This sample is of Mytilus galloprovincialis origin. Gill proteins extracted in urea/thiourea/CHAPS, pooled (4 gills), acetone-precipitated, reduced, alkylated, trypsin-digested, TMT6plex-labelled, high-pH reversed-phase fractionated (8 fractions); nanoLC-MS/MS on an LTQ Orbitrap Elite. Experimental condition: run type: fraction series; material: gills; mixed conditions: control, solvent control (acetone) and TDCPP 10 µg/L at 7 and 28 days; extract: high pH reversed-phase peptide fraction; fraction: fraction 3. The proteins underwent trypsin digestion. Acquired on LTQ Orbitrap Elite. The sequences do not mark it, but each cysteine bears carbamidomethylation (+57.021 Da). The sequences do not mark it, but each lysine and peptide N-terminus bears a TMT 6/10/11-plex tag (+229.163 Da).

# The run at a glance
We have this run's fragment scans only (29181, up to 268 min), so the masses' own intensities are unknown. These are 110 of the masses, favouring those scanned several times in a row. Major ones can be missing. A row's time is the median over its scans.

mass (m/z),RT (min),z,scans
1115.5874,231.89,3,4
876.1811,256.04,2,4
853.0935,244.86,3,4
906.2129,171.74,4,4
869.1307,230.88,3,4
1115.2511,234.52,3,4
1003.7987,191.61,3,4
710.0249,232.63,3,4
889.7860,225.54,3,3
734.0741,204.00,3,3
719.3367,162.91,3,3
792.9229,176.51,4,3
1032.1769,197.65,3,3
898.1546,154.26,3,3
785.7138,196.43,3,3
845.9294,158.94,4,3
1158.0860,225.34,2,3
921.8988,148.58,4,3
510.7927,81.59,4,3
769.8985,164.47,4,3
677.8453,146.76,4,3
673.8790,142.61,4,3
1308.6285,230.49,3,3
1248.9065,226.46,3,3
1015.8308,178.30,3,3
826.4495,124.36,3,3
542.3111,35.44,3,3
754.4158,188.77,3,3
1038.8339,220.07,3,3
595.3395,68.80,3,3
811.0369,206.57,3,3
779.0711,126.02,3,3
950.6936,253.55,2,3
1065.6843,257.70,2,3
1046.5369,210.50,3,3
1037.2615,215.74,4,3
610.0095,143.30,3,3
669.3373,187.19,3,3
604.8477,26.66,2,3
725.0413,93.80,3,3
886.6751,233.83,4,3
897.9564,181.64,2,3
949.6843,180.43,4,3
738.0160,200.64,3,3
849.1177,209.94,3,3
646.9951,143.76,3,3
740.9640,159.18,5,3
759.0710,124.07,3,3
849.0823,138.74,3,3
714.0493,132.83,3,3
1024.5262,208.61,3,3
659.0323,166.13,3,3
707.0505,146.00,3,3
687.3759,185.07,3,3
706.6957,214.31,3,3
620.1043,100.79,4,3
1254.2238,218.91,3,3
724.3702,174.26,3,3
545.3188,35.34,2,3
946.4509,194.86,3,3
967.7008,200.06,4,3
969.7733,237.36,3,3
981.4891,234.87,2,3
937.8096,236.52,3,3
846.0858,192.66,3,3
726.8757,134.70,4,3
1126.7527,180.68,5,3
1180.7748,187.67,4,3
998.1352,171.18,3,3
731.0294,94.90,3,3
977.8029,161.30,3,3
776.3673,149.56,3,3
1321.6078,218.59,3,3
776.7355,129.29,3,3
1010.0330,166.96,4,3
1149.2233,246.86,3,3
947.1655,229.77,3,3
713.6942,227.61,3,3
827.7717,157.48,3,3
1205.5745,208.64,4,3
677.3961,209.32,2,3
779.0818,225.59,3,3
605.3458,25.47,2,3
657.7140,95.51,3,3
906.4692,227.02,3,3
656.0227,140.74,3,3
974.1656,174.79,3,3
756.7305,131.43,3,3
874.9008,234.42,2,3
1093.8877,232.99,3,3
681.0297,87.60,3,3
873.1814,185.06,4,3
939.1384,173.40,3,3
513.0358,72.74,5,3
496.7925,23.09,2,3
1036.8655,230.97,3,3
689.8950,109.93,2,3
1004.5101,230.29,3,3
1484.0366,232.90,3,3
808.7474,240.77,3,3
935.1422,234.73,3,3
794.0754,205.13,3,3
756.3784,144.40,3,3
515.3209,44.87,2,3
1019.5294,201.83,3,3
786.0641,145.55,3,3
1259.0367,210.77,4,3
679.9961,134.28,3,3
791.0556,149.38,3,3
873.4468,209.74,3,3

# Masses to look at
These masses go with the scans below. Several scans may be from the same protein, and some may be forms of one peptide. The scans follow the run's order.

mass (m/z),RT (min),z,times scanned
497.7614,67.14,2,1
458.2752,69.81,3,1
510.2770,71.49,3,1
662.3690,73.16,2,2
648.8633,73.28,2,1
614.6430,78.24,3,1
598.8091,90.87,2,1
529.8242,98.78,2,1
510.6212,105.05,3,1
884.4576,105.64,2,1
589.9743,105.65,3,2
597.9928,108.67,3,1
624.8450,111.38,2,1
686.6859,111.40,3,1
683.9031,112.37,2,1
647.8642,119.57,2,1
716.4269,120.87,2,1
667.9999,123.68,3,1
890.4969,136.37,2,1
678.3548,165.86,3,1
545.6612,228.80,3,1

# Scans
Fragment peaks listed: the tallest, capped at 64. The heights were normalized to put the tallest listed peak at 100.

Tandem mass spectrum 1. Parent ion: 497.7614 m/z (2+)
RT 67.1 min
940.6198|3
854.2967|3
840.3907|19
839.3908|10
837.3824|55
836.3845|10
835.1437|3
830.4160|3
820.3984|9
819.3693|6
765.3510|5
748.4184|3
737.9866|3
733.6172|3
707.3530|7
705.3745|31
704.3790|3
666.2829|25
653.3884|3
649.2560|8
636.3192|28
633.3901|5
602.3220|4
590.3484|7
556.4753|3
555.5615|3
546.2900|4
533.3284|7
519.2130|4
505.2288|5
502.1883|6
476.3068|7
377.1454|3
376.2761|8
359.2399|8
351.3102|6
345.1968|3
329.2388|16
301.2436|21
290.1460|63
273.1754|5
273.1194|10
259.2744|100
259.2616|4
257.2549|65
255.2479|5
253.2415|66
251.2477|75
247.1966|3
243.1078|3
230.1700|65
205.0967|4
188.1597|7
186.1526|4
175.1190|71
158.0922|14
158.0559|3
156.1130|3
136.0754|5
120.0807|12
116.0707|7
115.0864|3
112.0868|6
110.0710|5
Assigned peaks:
175.1190  y1
290.1460  y2
519.2130  y5
666.2829  y6
329.2388  b1
476.3068  b2
533.3284  b3
590.3484  b4
705.3745  b5
820.3984  b6
158.0922  y1-NH3
273.1194  y2-NH3
502.1883  y5-NH3
649.2560  y6-NH3
301.2436  a1
377.1454  internal FGGD
112.0868  imm(R-NH3)
120.0807  imm(F)
230.1700  whole tag
Candidate: VFGGDDR, firm
Source protein: hydroxyacylglutathione hydrolase (MGAL_10B033463, A0A8B6E436)

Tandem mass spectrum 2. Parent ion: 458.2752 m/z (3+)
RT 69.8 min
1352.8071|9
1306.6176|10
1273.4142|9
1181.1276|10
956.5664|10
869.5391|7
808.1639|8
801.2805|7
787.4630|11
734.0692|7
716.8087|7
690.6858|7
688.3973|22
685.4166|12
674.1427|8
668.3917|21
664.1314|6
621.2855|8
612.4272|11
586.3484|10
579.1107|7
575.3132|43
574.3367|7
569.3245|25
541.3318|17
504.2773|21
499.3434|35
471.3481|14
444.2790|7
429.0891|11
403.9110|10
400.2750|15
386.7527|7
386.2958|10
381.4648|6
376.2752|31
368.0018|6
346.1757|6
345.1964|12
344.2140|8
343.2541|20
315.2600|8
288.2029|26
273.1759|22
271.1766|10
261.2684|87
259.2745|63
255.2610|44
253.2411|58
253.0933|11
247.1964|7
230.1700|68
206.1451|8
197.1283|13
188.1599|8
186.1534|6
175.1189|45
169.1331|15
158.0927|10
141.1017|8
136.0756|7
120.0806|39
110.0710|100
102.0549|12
Assigned peaks:
175.1189  y1
288.2029  y2
504.2773  y4
575.3132  y5
688.3973  y6
787.4630  y7
586.3484  b3
685.4166  b4
869.5391  b6
956.5664  b7
158.0927  y1-NH3
271.1766  y2-NH3
569.3245  b3-NH3
668.3917  b4-NH3
102.0549  imm(E)
230.1700  whole tag
Candidate: RAEVLASEIR, firm
Source protein: Intraflagellar transport protein 74 (MGAL_10B066030, A0A8B6GD36)

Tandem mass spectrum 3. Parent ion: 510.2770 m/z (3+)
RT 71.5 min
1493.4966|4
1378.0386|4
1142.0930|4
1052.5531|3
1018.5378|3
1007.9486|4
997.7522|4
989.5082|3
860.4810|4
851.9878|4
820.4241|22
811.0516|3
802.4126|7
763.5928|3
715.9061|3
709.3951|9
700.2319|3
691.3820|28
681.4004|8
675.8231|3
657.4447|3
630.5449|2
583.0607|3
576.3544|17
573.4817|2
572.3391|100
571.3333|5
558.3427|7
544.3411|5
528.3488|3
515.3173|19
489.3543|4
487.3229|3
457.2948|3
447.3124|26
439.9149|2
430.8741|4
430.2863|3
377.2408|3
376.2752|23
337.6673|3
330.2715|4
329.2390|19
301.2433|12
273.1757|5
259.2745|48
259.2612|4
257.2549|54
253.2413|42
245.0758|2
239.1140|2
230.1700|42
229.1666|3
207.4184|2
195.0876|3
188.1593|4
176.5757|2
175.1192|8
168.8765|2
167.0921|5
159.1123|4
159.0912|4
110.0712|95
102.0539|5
Assigned peaks:
376.2752  y1
447.3124  y2
576.3544  y3
691.3820  y4
820.4241  y5
329.2390  b1
515.3173  b2
572.3391  b3
709.3951  b4
430.2863  y2-NH3
558.3427  y3-H2O
802.4126  y5-H2O
301.2433  a1
487.3229  a2
544.3411  a3
681.4004  a4
167.0921  internal GH-CO
195.0876  internal GH
245.0758  internal ED
102.0539  imm(E)
110.0712  imm(H)
159.0912  imm(W)
230.1700  whole tag
Candidate: VWGHEDEAK, firm
Source protein: EF-hand domain-containing protein (MGAL_10B054062, A0A8B6EPJ8)

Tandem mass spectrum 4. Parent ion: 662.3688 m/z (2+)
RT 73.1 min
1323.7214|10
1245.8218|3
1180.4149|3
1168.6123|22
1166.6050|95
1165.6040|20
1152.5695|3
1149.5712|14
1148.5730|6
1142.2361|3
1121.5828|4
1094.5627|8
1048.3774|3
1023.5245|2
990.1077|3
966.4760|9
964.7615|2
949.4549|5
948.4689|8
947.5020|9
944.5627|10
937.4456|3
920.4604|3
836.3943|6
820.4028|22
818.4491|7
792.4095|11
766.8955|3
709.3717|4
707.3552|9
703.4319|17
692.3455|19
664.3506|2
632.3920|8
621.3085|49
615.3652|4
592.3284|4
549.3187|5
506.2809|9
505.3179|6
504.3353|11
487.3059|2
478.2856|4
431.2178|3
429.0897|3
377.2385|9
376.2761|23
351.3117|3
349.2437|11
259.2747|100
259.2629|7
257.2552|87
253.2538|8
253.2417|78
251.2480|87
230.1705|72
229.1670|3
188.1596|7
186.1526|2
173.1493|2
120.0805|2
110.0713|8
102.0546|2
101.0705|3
Assigned peaks:
376.2761  y1
504.3353  y2
632.3920  y3
703.4319  y4
818.4491  y5
947.5020  y6
377.2385  b1
506.2809  b2
621.3085  b3
692.3455  b4
820.4028  b5
948.4689  b6
487.3059  y2-NH3
615.3652  y3-NH3
349.2437  a1
478.2856  a2
664.3506  a4
792.4095  a5
101.0705  imm(Q)
102.0546  imm(E)
120.0805  imm(F)
230.1705  whole tag
Candidate: FEDAQQK, firm
Source protein: Protein disulfide-isomerase (MGAL_10B041861, A0A8B6G1S8)

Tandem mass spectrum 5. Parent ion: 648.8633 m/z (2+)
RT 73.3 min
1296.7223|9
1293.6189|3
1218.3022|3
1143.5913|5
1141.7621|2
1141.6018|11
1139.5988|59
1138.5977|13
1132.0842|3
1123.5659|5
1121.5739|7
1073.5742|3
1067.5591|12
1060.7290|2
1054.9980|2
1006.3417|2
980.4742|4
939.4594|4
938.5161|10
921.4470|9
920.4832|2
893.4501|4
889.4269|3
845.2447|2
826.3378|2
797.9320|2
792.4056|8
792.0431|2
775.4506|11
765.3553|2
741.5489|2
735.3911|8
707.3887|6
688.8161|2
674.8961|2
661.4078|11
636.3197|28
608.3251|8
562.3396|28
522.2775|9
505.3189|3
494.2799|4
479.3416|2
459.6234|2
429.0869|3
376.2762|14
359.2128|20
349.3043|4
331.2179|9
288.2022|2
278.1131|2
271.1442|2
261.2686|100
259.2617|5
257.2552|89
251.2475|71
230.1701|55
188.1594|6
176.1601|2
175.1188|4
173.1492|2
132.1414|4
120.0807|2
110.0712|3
Assigned peaks:
376.2762  y1
505.3189  y2
562.3396  y3
661.4078  y4
775.4506  y5
938.5161  y6
359.2128  b1
522.2775  b2
636.3197  b3
735.3911  b4
792.4056  b5
921.4470  b6
331.2179  a1
494.2799  a2
608.3251  a3
707.3887  a4
1296.7223  precursor
230.1701  whole tag
Candidate: EYNVGEK, firm
Source protein: THD domain-containing protein (MGAL_10B066337, A0A8B6F0P1)

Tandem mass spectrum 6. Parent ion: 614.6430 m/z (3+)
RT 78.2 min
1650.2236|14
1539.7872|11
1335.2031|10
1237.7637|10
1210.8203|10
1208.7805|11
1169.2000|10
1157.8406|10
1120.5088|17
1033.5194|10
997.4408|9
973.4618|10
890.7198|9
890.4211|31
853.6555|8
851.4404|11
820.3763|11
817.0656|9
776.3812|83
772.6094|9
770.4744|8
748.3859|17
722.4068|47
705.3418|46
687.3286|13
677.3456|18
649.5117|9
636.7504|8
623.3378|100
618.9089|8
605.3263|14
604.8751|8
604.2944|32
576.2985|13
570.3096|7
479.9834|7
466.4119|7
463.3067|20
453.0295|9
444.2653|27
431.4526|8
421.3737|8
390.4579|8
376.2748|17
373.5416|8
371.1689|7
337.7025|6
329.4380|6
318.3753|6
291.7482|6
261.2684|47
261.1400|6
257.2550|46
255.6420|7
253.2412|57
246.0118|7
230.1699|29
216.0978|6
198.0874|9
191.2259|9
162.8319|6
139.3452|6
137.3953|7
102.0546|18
Assigned peaks:
376.2748  y1
463.3067  y2
623.3378  y3
722.4068  y4
851.4404  y5
444.2653  b2
604.2944  b3
705.3418  b4
776.3812  b5
890.4211  b6
1120.5088  b8
605.3263  y3-H2O
687.3286  b4-H2O
973.4618  b7-H2O
576.2985  a3
677.3456  a4
748.3859  a5
198.0874  internal NT-H2O
216.0978  internal NT
102.0546  imm(E)
230.1699  whole tag
Candidate: VDCTANTEVCSK, firm
Source protein: Protein disulfide-isomerase (MGAL_10B041861, A0A8B6G1S8)

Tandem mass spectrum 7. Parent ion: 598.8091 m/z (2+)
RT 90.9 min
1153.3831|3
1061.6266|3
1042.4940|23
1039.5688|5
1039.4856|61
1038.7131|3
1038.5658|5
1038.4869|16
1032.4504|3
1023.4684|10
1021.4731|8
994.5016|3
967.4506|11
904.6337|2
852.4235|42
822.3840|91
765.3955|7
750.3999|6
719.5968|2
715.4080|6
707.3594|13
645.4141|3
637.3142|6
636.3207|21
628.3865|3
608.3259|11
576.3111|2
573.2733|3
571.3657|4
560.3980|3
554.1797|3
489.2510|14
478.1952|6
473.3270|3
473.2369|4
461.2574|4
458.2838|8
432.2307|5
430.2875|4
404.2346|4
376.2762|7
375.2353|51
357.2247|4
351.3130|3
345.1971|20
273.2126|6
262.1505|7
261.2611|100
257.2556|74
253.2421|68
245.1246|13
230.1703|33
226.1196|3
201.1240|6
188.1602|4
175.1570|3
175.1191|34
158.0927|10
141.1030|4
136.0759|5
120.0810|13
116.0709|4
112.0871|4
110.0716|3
Assigned peaks:
175.1191  y1
262.1505  y2
375.2353  y3
765.3955  y7
852.4235  y8
345.1971  b1
432.2307  b2
489.2510  b3
636.3207  b4
707.3594  b5
822.3840  b6
158.0927  y1-NH3
245.1246  y2-NH3
357.2247  y3-H2O
473.2369  y4-NH3
404.2346  a2
461.2574  a3
608.3259  a4
112.0871  imm(R-NH3)
120.0810  imm(F)
230.1703  whole tag
Candidate: DSGFADLSR, firm
Source protein: Ig-like domain-containing protein (MGAL_10B015536, A0A8B6GLX4)

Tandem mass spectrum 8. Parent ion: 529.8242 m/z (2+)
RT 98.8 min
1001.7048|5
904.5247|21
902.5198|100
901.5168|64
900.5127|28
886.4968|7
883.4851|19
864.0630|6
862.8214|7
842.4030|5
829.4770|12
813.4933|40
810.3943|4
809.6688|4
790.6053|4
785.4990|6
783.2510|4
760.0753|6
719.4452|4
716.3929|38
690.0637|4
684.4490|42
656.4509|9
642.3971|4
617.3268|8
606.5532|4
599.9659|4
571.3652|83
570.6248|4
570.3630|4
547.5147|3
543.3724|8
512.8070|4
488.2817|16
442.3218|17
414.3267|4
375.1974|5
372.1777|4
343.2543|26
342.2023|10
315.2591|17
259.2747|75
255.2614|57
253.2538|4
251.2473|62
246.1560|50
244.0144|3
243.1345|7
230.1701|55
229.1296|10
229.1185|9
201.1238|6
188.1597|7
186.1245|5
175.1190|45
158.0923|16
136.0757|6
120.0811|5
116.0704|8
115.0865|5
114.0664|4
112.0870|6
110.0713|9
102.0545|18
Assigned peaks:
175.1190  y1
246.1560  y2
375.1974  y3
488.2817  y4
617.3268  y5
716.3929  y6
343.2543  b1
442.3218  b2
571.3652  b3
684.4490  b4
813.4933  b5
158.0923  y1-NH3
229.1296  y2-NH3
315.2591  a1
414.3267  a2
543.3724  a3
656.4509  a4
785.4990  a5
342.2023  internal VEL
372.1777  internal ELE
102.0545  imm(E)
112.0870  imm(R-NH3)
230.1701  whole tag
Candidate: IVELEAR, firm
Source protein: Coiled-coil domain-containing protein 170 (MGAL_10B083858, A0A8B6BSQ3)

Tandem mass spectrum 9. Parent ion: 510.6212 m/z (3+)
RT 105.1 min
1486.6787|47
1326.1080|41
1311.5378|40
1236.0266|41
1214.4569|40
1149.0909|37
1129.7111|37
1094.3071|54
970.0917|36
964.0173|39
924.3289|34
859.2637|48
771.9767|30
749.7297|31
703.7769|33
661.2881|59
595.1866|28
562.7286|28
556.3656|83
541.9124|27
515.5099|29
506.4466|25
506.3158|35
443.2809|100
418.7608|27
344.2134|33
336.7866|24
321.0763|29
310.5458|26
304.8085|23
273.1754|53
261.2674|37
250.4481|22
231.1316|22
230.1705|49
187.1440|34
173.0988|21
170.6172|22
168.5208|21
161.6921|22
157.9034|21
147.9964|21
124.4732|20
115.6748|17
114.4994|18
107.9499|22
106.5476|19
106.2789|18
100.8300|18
Assigned peaks:
661.2881  y5
344.2134  b1
443.2809  b2
556.3656  b3
230.1705  whole tag
Candidate: NVIVTIDQENR, good
Source protein: V-type H+-transporting ATPase subunit E (MGAL_10B062376, A0A8B6C2G0)

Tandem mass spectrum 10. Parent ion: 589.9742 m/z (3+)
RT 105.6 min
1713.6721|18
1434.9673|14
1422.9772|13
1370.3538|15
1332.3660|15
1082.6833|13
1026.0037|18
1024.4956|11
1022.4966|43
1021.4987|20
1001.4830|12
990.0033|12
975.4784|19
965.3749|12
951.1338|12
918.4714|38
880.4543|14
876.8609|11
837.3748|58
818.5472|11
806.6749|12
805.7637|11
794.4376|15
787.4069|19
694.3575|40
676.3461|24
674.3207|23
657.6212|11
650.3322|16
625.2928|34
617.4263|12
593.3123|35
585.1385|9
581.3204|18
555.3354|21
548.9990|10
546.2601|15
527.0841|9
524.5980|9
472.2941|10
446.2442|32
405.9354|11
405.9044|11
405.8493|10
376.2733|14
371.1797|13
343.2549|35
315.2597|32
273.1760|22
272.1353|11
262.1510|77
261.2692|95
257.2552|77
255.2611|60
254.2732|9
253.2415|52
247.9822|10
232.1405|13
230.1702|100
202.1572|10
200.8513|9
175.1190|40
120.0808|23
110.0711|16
Assigned peaks:
175.1190  y1
546.2601  y4
674.3207  y5
787.4069  y6
975.4784  y8
446.2442  b2
593.3123  b3
694.3575  b4
880.4543  b6
272.1353  y2-NH3
676.3461  b4-H2O
120.0808  imm(F)
230.1702  whole tag
Candidate: SEFTVSTLQEQNR, firm
Source protein: Coiled-coil domain-containing protein 170 (MGAL_10B083858, A0A8B6BSQ3)

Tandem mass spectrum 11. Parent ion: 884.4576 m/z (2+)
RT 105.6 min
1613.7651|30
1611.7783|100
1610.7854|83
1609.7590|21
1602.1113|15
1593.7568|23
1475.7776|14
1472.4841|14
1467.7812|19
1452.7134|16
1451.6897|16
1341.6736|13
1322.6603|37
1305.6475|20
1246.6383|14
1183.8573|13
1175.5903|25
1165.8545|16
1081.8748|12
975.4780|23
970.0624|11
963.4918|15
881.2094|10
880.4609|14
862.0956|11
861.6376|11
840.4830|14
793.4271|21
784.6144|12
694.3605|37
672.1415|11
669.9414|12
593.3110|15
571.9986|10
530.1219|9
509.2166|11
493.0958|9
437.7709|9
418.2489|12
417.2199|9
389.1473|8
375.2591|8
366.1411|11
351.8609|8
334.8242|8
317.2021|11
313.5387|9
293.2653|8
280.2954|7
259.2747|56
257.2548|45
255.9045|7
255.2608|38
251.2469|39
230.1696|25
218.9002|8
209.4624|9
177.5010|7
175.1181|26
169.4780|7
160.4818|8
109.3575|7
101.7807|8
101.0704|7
Same neutral mass as scan 10, in a different charge state and at about the same time. Recurring here: scan 10's b3, b4, b6, y1 and y8.
Assigned peaks:
175.1181  y1
417.2199  y3
975.4780  y8
1175.5903  y10
1322.6603  y11
1451.6897  y12
317.2021  b1
593.3110  b3
694.3605  b4
793.4271  b5
880.4609  b6
1305.6475  y11-NH3
963.4918  b7-H2O
418.2489  a2
101.0704  imm(Q)
230.1696  whole tag
Candidate: SEFTVSTLQEQNR, firm
Source protein: Coiled-coil domain-containing protein 170 (MGAL_10B083858, A0A8B6BSQ3)

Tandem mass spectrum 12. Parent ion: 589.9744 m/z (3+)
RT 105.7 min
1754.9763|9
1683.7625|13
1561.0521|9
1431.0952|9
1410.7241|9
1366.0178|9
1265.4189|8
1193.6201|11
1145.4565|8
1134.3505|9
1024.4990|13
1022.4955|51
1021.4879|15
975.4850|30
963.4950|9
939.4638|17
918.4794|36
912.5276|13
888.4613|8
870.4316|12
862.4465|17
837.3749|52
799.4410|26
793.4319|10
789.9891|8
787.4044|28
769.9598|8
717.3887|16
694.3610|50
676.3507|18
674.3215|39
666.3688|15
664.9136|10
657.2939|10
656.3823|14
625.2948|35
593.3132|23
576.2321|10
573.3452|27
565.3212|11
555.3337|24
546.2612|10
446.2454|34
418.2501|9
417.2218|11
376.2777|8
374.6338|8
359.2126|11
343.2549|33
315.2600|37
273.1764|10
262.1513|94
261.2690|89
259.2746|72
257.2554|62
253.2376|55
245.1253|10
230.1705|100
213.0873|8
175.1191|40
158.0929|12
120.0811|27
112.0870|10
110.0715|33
The same precursor as scan 10 and at about the same time. Recurring here: that scan's b2, b3, b4, y1, y4, y5, y6 and y8.
Assigned peaks:
175.1191  y1
417.2218  y3
546.2612  y4
674.3215  y5
787.4044  y6
888.4613  y7
975.4850  y8
446.2454  b2
593.3132  b3
694.3610  b4
793.4319  b5
158.0929  y1-NH3
657.2939  y5-NH3
676.3507  b4-H2O
862.4465  b6-H2O
963.4950  b7-H2O
418.2501  a2
565.3212  a3
666.3688  a4
112.0870  imm(R-NH3)
120.0811  imm(F)
230.1705  whole tag
Candidate: SEFTVSTLQEQNR, firm
Source protein: Coiled-coil domain-containing protein 170 (MGAL_10B083858, A0A8B6BSQ3)

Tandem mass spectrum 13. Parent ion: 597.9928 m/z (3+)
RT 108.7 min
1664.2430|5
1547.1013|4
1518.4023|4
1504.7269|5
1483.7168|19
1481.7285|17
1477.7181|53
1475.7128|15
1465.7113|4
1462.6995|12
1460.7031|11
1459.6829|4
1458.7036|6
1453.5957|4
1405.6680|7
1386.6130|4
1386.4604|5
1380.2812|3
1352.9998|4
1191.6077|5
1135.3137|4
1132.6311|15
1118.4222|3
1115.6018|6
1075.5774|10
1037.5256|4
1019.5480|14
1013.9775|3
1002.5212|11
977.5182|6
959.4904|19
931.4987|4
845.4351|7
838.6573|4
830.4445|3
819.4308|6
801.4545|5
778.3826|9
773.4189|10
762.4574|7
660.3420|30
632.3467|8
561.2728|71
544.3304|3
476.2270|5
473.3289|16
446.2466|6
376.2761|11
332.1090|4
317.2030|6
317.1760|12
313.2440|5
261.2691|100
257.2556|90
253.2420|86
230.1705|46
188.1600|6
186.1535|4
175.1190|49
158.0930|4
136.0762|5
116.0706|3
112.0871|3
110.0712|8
Assigned peaks:
175.1190  y1
476.2270  y3
1019.5480  y6
1132.6311  y7
317.2030  b1
446.2466  b2
561.2728  b3
660.3420  b4
773.4189  b5
830.4445  b6
959.4904  b7
158.0930  y1-NH3
1002.5212  y6-NH3
1115.6018  y7-NH3
632.3467  a4
931.4987  a7
544.3304  internal GEK
112.0871  imm(R-NH3)
230.1705  whole tag
Candidate: SEDVLGEKWDR, firm
Source protein: MICOS complex subunit MIC10 (MGAL_10B090154, A0A8B6F700)

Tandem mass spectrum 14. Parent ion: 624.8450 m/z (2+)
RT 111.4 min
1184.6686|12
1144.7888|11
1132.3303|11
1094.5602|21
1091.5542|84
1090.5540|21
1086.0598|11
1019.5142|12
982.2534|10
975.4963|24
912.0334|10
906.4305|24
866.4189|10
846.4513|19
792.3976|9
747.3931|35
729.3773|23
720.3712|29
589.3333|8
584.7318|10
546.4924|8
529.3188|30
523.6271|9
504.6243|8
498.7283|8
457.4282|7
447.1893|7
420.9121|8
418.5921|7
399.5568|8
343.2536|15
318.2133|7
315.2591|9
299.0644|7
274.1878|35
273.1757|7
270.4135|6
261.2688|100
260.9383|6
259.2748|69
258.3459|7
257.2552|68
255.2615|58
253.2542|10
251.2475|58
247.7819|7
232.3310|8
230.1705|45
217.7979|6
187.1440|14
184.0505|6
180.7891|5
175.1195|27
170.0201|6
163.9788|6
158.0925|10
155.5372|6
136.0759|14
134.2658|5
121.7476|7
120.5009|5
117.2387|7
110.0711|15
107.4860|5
Assigned peaks:
175.1195  y1
274.1878  y2
589.3333  y5
720.3712  y6
906.4305  y8
343.2536  b1
529.3188  b3
747.3931  b5
846.4513  b6
975.4963  b7
158.0925  y1-NH3
729.3773  b5-H2O
315.2591  a1
447.1893  internal MSVE
230.1705  whole tag
Candidate: IADMSVEVR, firm
Source protein: Vacuolar protein sorting-associated protein 13A/C (MGAL_10B034658, A0A8B6GVV3)

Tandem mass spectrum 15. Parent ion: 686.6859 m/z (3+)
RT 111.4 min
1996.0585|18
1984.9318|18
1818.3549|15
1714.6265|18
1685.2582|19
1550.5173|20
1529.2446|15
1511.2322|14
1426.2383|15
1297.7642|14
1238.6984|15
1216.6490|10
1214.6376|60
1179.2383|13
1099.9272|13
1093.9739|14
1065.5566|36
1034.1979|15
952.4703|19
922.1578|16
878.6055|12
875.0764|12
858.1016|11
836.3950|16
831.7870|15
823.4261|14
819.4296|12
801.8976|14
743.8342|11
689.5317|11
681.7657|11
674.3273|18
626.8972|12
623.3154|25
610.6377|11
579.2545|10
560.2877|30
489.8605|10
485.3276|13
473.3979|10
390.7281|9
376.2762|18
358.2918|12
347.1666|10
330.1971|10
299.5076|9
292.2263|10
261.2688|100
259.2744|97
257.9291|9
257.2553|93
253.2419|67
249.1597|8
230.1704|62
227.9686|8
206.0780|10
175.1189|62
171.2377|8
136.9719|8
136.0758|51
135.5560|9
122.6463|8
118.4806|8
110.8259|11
Assigned peaks:
175.1189  y1
347.1666  y3
623.3154  y5
823.4261  y7
952.4703  y8
1065.5566  y9
560.2877  b4
674.3273  b5
136.0758  imm(Y)
230.1704  whole tag
Candidate: SGADNYRLETVYLGDR, firm
Source protein: Coiled-coil domain-containing protein 170 (MGAL_10B083858, A0A8B6BSQ3)

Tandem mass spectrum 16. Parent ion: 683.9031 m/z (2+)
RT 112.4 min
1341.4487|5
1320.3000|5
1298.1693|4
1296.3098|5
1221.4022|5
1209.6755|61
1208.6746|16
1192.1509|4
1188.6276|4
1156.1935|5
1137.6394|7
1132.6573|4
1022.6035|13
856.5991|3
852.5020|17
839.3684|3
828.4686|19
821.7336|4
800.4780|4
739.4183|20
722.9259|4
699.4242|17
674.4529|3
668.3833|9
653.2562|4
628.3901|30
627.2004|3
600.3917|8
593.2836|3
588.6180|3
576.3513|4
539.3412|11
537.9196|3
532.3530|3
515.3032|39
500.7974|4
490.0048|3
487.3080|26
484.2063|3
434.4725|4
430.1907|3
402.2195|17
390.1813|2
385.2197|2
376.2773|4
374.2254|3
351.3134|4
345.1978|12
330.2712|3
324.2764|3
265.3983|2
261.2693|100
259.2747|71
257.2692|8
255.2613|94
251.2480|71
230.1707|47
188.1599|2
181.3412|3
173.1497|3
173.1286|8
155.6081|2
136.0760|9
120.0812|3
Assigned peaks:
539.3412  y2
668.3833  y3
739.4183  y4
852.5020  y5
1022.6035  y7
345.1978  b1
402.2195  b2
515.3032  b3
628.3901  b4
699.4242  b5
828.4686  b6
374.2254  a2
487.3080  a3
600.3917  a4
800.4780  a6
136.0760  imm(Y)
230.1707  whole tag
Candidate: DGIIAEKY, firm
Source protein: Translationally-controlled tumor protein homolog (TCTP, G9G141)

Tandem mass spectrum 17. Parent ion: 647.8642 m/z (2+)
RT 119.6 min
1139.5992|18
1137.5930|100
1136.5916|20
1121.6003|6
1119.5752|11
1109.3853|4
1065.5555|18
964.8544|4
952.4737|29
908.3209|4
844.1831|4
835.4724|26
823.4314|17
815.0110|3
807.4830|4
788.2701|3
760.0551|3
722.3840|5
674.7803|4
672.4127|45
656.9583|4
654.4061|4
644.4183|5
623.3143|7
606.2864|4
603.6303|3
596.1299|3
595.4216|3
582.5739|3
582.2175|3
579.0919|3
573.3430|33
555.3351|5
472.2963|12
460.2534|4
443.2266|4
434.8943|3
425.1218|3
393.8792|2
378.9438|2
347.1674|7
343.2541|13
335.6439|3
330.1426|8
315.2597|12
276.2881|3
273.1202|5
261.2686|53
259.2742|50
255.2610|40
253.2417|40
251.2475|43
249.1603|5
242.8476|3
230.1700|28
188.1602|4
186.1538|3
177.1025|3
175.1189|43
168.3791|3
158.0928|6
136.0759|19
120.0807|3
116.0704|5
Against scan 15, this peptide measures about 763.32 Da lighter. The peaks in common include that scan's y1, y3, y5, y7 and y8.
Assigned peaks:
175.1189  y1
347.1674  y3
460.2534  y4
623.3143  y5
722.3840  y6
823.4314  y7
952.4737  y8
343.2541  b1
472.2963  b2
573.3430  b3
672.4127  b4
835.4724  b5
158.0928  y1-NH3
273.1202  y2-NH3
330.1426  y3-NH3
443.2266  y4-NH3
606.2864  y5-NH3
555.3351  b3-H2O
654.4061  b4-H2O
315.2597  a1
644.4183  a4
807.4830  a5
136.0759  imm(Y)
230.1700  whole tag
Candidate: LETVYLGDR, firm
Source protein: Coiled-coil domain-containing protein 170 (MGAL_10B083858, A0A8B6BSQ3)

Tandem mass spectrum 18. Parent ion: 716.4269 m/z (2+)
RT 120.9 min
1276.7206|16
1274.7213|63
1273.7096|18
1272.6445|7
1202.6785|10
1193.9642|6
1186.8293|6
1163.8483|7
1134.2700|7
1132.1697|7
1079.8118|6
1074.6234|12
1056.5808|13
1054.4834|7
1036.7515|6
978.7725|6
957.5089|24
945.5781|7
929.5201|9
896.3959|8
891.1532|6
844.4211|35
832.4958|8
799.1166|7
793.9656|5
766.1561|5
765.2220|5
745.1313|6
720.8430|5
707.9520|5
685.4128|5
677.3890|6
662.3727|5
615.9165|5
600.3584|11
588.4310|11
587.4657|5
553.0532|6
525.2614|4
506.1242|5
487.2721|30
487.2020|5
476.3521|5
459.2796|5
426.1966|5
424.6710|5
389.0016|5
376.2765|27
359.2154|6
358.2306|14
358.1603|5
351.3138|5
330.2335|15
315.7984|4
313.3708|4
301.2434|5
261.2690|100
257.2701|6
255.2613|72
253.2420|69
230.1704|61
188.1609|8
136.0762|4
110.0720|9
Assigned peaks:
376.2765  y1
588.4310  y3
832.4958  y5
945.5781  y6
1074.6234  y7
358.2306  b1
487.2721  b2
600.3584  b3
844.4211  b5
957.5089  b6
1056.5808  b7
330.2335  a1
459.2796  a2
929.5201  a6
358.1603  internal EID
487.2020  internal EIDE
230.1704  whole tag
Candidate: QEIDELVK, firm
Source protein: Coiled-coil domain-containing protein 170 (MGAL_10B083858, A0A8B6BSQ3)

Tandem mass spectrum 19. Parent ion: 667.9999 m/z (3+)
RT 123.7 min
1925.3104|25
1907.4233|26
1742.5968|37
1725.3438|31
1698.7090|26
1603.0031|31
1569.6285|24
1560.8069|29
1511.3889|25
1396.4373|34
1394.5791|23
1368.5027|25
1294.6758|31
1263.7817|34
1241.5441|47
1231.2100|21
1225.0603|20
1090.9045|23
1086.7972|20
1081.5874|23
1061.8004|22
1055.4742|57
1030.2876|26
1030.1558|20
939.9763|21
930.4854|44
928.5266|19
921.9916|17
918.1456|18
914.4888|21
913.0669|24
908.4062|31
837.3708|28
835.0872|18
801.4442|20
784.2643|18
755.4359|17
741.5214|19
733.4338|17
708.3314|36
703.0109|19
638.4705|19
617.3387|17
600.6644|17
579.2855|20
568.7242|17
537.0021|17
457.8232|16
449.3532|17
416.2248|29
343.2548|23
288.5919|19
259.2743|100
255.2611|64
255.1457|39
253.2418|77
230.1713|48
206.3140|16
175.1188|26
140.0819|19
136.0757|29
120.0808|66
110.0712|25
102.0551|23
Assigned peaks:
175.1188  y1
416.2248  y4
579.2855  y5
708.3314  y6
837.3708  y7
908.4062  y8
1055.4742  y9
1241.5441  y11
343.2548  b1
1294.6758  b9
255.1457  y2-NH3
801.4442  b5-NH3
930.4854  b6-NH3
102.0551  imm(E)
120.0808  imm(F)
136.0757  imm(Y)
230.1713  whole tag
Candidate: IFRN[Deamidated]GEFAEEYSGPR, good
Source protein: Protein disulfide-isomerase (MGAL_10B041861, A0A8B6G1S8)

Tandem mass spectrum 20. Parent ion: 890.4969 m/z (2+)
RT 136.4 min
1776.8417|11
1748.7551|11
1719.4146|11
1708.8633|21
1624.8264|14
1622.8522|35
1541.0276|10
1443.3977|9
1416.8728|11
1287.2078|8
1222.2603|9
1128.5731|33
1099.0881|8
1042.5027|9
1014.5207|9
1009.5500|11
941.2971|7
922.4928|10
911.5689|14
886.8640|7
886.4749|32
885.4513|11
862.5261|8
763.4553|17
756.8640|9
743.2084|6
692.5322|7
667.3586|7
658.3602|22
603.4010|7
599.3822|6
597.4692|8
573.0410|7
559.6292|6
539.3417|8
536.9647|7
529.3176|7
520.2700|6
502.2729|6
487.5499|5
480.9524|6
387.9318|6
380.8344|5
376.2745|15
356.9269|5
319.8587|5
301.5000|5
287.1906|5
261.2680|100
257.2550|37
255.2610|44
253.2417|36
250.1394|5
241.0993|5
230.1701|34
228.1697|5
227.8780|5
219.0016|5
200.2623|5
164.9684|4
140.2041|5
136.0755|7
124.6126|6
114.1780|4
Assigned peaks:
376.2745  y1
539.3417  y2
1009.5500  y6
287.1906  b1
529.3176  b3
658.3602  b4
886.4749  b6
1014.5207  b7
1128.5731  b8
136.0755  imm(Y)
230.1701  whole tag
Candidate: GLEEIDQNIYK, firm
Source protein: Glycoside hydrolase family 5 domain-containing protein (MGAL_10B049370, A0A8B6EGW6)

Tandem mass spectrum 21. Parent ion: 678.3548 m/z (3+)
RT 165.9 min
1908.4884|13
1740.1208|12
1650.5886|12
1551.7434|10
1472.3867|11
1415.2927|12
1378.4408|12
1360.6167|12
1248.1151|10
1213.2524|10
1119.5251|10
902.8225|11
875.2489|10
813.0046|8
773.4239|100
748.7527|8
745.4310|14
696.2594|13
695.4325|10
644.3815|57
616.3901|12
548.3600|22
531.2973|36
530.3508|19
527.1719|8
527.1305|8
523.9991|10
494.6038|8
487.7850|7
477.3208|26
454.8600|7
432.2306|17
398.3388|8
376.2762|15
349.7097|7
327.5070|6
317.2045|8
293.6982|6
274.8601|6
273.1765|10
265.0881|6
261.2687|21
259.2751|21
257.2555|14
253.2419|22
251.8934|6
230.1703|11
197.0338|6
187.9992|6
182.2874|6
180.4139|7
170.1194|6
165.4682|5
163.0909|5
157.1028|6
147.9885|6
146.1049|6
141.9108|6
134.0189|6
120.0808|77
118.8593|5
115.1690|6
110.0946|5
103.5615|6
Assigned peaks:
376.2762  y1
477.3208  y2
548.3600  y3
695.4325  y4
317.2045  b1
432.2306  b2
531.2973  b3
644.3815  b4
773.4239  b5
530.3508  y3-H2O
616.3901  a4
745.4310  a5
120.0808  imm(F)
230.1703  whole tag
Candidate: SDVLEFTDSDFATK, firm
Source protein: Protein disulfide-isomerase (MGAL_10B041861, A0A8B6G1S8)

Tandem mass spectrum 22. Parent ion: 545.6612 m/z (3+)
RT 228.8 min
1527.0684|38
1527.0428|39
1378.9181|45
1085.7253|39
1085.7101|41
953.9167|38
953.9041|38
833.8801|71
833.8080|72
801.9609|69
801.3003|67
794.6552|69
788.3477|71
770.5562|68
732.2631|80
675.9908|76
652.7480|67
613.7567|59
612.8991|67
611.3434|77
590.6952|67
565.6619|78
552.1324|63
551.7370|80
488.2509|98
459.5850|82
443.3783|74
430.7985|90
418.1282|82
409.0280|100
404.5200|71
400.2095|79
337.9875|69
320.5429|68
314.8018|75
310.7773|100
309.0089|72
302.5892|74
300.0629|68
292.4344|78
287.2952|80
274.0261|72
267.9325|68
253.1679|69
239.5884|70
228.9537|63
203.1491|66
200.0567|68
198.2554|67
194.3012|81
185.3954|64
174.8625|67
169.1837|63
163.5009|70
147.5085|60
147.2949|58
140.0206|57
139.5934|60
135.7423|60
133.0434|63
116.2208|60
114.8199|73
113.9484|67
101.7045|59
Assigned peaks: no ion series assigned
Candidate: no peptide assigned

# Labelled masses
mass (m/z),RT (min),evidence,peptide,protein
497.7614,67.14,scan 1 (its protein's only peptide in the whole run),VFGGDDR,hydroxyacylglutathione hydrolase (A0A8B6E436) (rests on one peptide)
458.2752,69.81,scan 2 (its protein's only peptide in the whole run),RAEVLASEIR,Intraflagellar transport protein 74 (A0A8B6GD36) (rests on one peptide)
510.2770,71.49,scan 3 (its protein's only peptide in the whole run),VWGHEDEAK,EF-hand domain-containing protein (A0A8B6EPJ8) (rests on one peptide)
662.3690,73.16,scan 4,FEDAQQK,Protein disulfide-isomerase (A0A8B6G1S8)
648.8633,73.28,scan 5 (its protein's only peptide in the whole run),EYNVGEK,THD domain-containing protein (A0A8B6F0P1) (rests on one peptide)
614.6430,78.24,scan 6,VDCTANTEVCSK,Protein disulfide-isomerase (A0A8B6G1S8)
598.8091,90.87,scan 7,DSGFADLSR,Ig-like domain-containing protein (A0A8B6GLX4)
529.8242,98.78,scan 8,IVELEAR,Coiled-coil domain-containing protein 170 (A0A8B6BSQ3)
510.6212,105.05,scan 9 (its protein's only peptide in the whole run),NVIVTIDQENR,V-type H+-transporting ATPase subunit E (A0A8B6C2G0) (rests on one peptide)
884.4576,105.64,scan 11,SEFTVSTLQEQNR,Coiled-coil domain-containing protein 170 (A0A8B6BSQ3)
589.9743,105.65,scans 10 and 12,SEFTVSTLQEQNR,Coiled-coil domain-containing protein 170 (A0A8B6BSQ3)
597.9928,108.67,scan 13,SEDVLGEKWDR,MICOS complex subunit MIC10 (A0A8B6F700)
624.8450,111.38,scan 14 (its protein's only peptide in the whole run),IADMSVEVR,Vacuolar protein sorting-associated protein 13A/C (A0A8B6GVV3) (rests on one peptide)
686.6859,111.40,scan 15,SGADNYRLETVYLGDR,Coiled-coil domain-containing protein 170 (A0A8B6BSQ3)
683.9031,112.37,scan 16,DGIIAEKY,TCTP
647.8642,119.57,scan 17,LETVYLGDR,Coiled-coil domain-containing protein 170 (A0A8B6BSQ3)
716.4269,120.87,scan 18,QEIDELVK,Coiled-coil domain-containing protein 170 (A0A8B6BSQ3)
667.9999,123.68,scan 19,IFRN[Deamidated]GEFAEEYSGPR,Protein disulfide-isomerase (A0A8B6G1S8)
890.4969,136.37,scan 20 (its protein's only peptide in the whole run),GLEEIDQNIYK,Glycoside hydrolase family 5 domain-containing protein (A0A8B6EGW6) (rests on one peptide)
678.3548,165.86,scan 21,SDVLEFTDSDFATK,Protein disulfide-isomerase (A0A8B6G1S8)
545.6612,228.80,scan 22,unknown,-

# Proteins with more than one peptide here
- Scans 4, 6, 19 and 21: 4 peptides of Protein disulfide-isomerase (MGAL_10B041861, A0A8B6G1S8). These scans cover residues 17-30, 75-86, 97-111 and 206-212 of its 492 residues.
- Scans 8, 10, 11, 12, 15, 17 and 18: 5 peptides of Coiled-coil domain-containing protein 170 (MGAL_10B083858, A0A8B6BSQ3). These scans cover residues 127-142, 225-237, 243-249 and 683-690 of its 861 residues.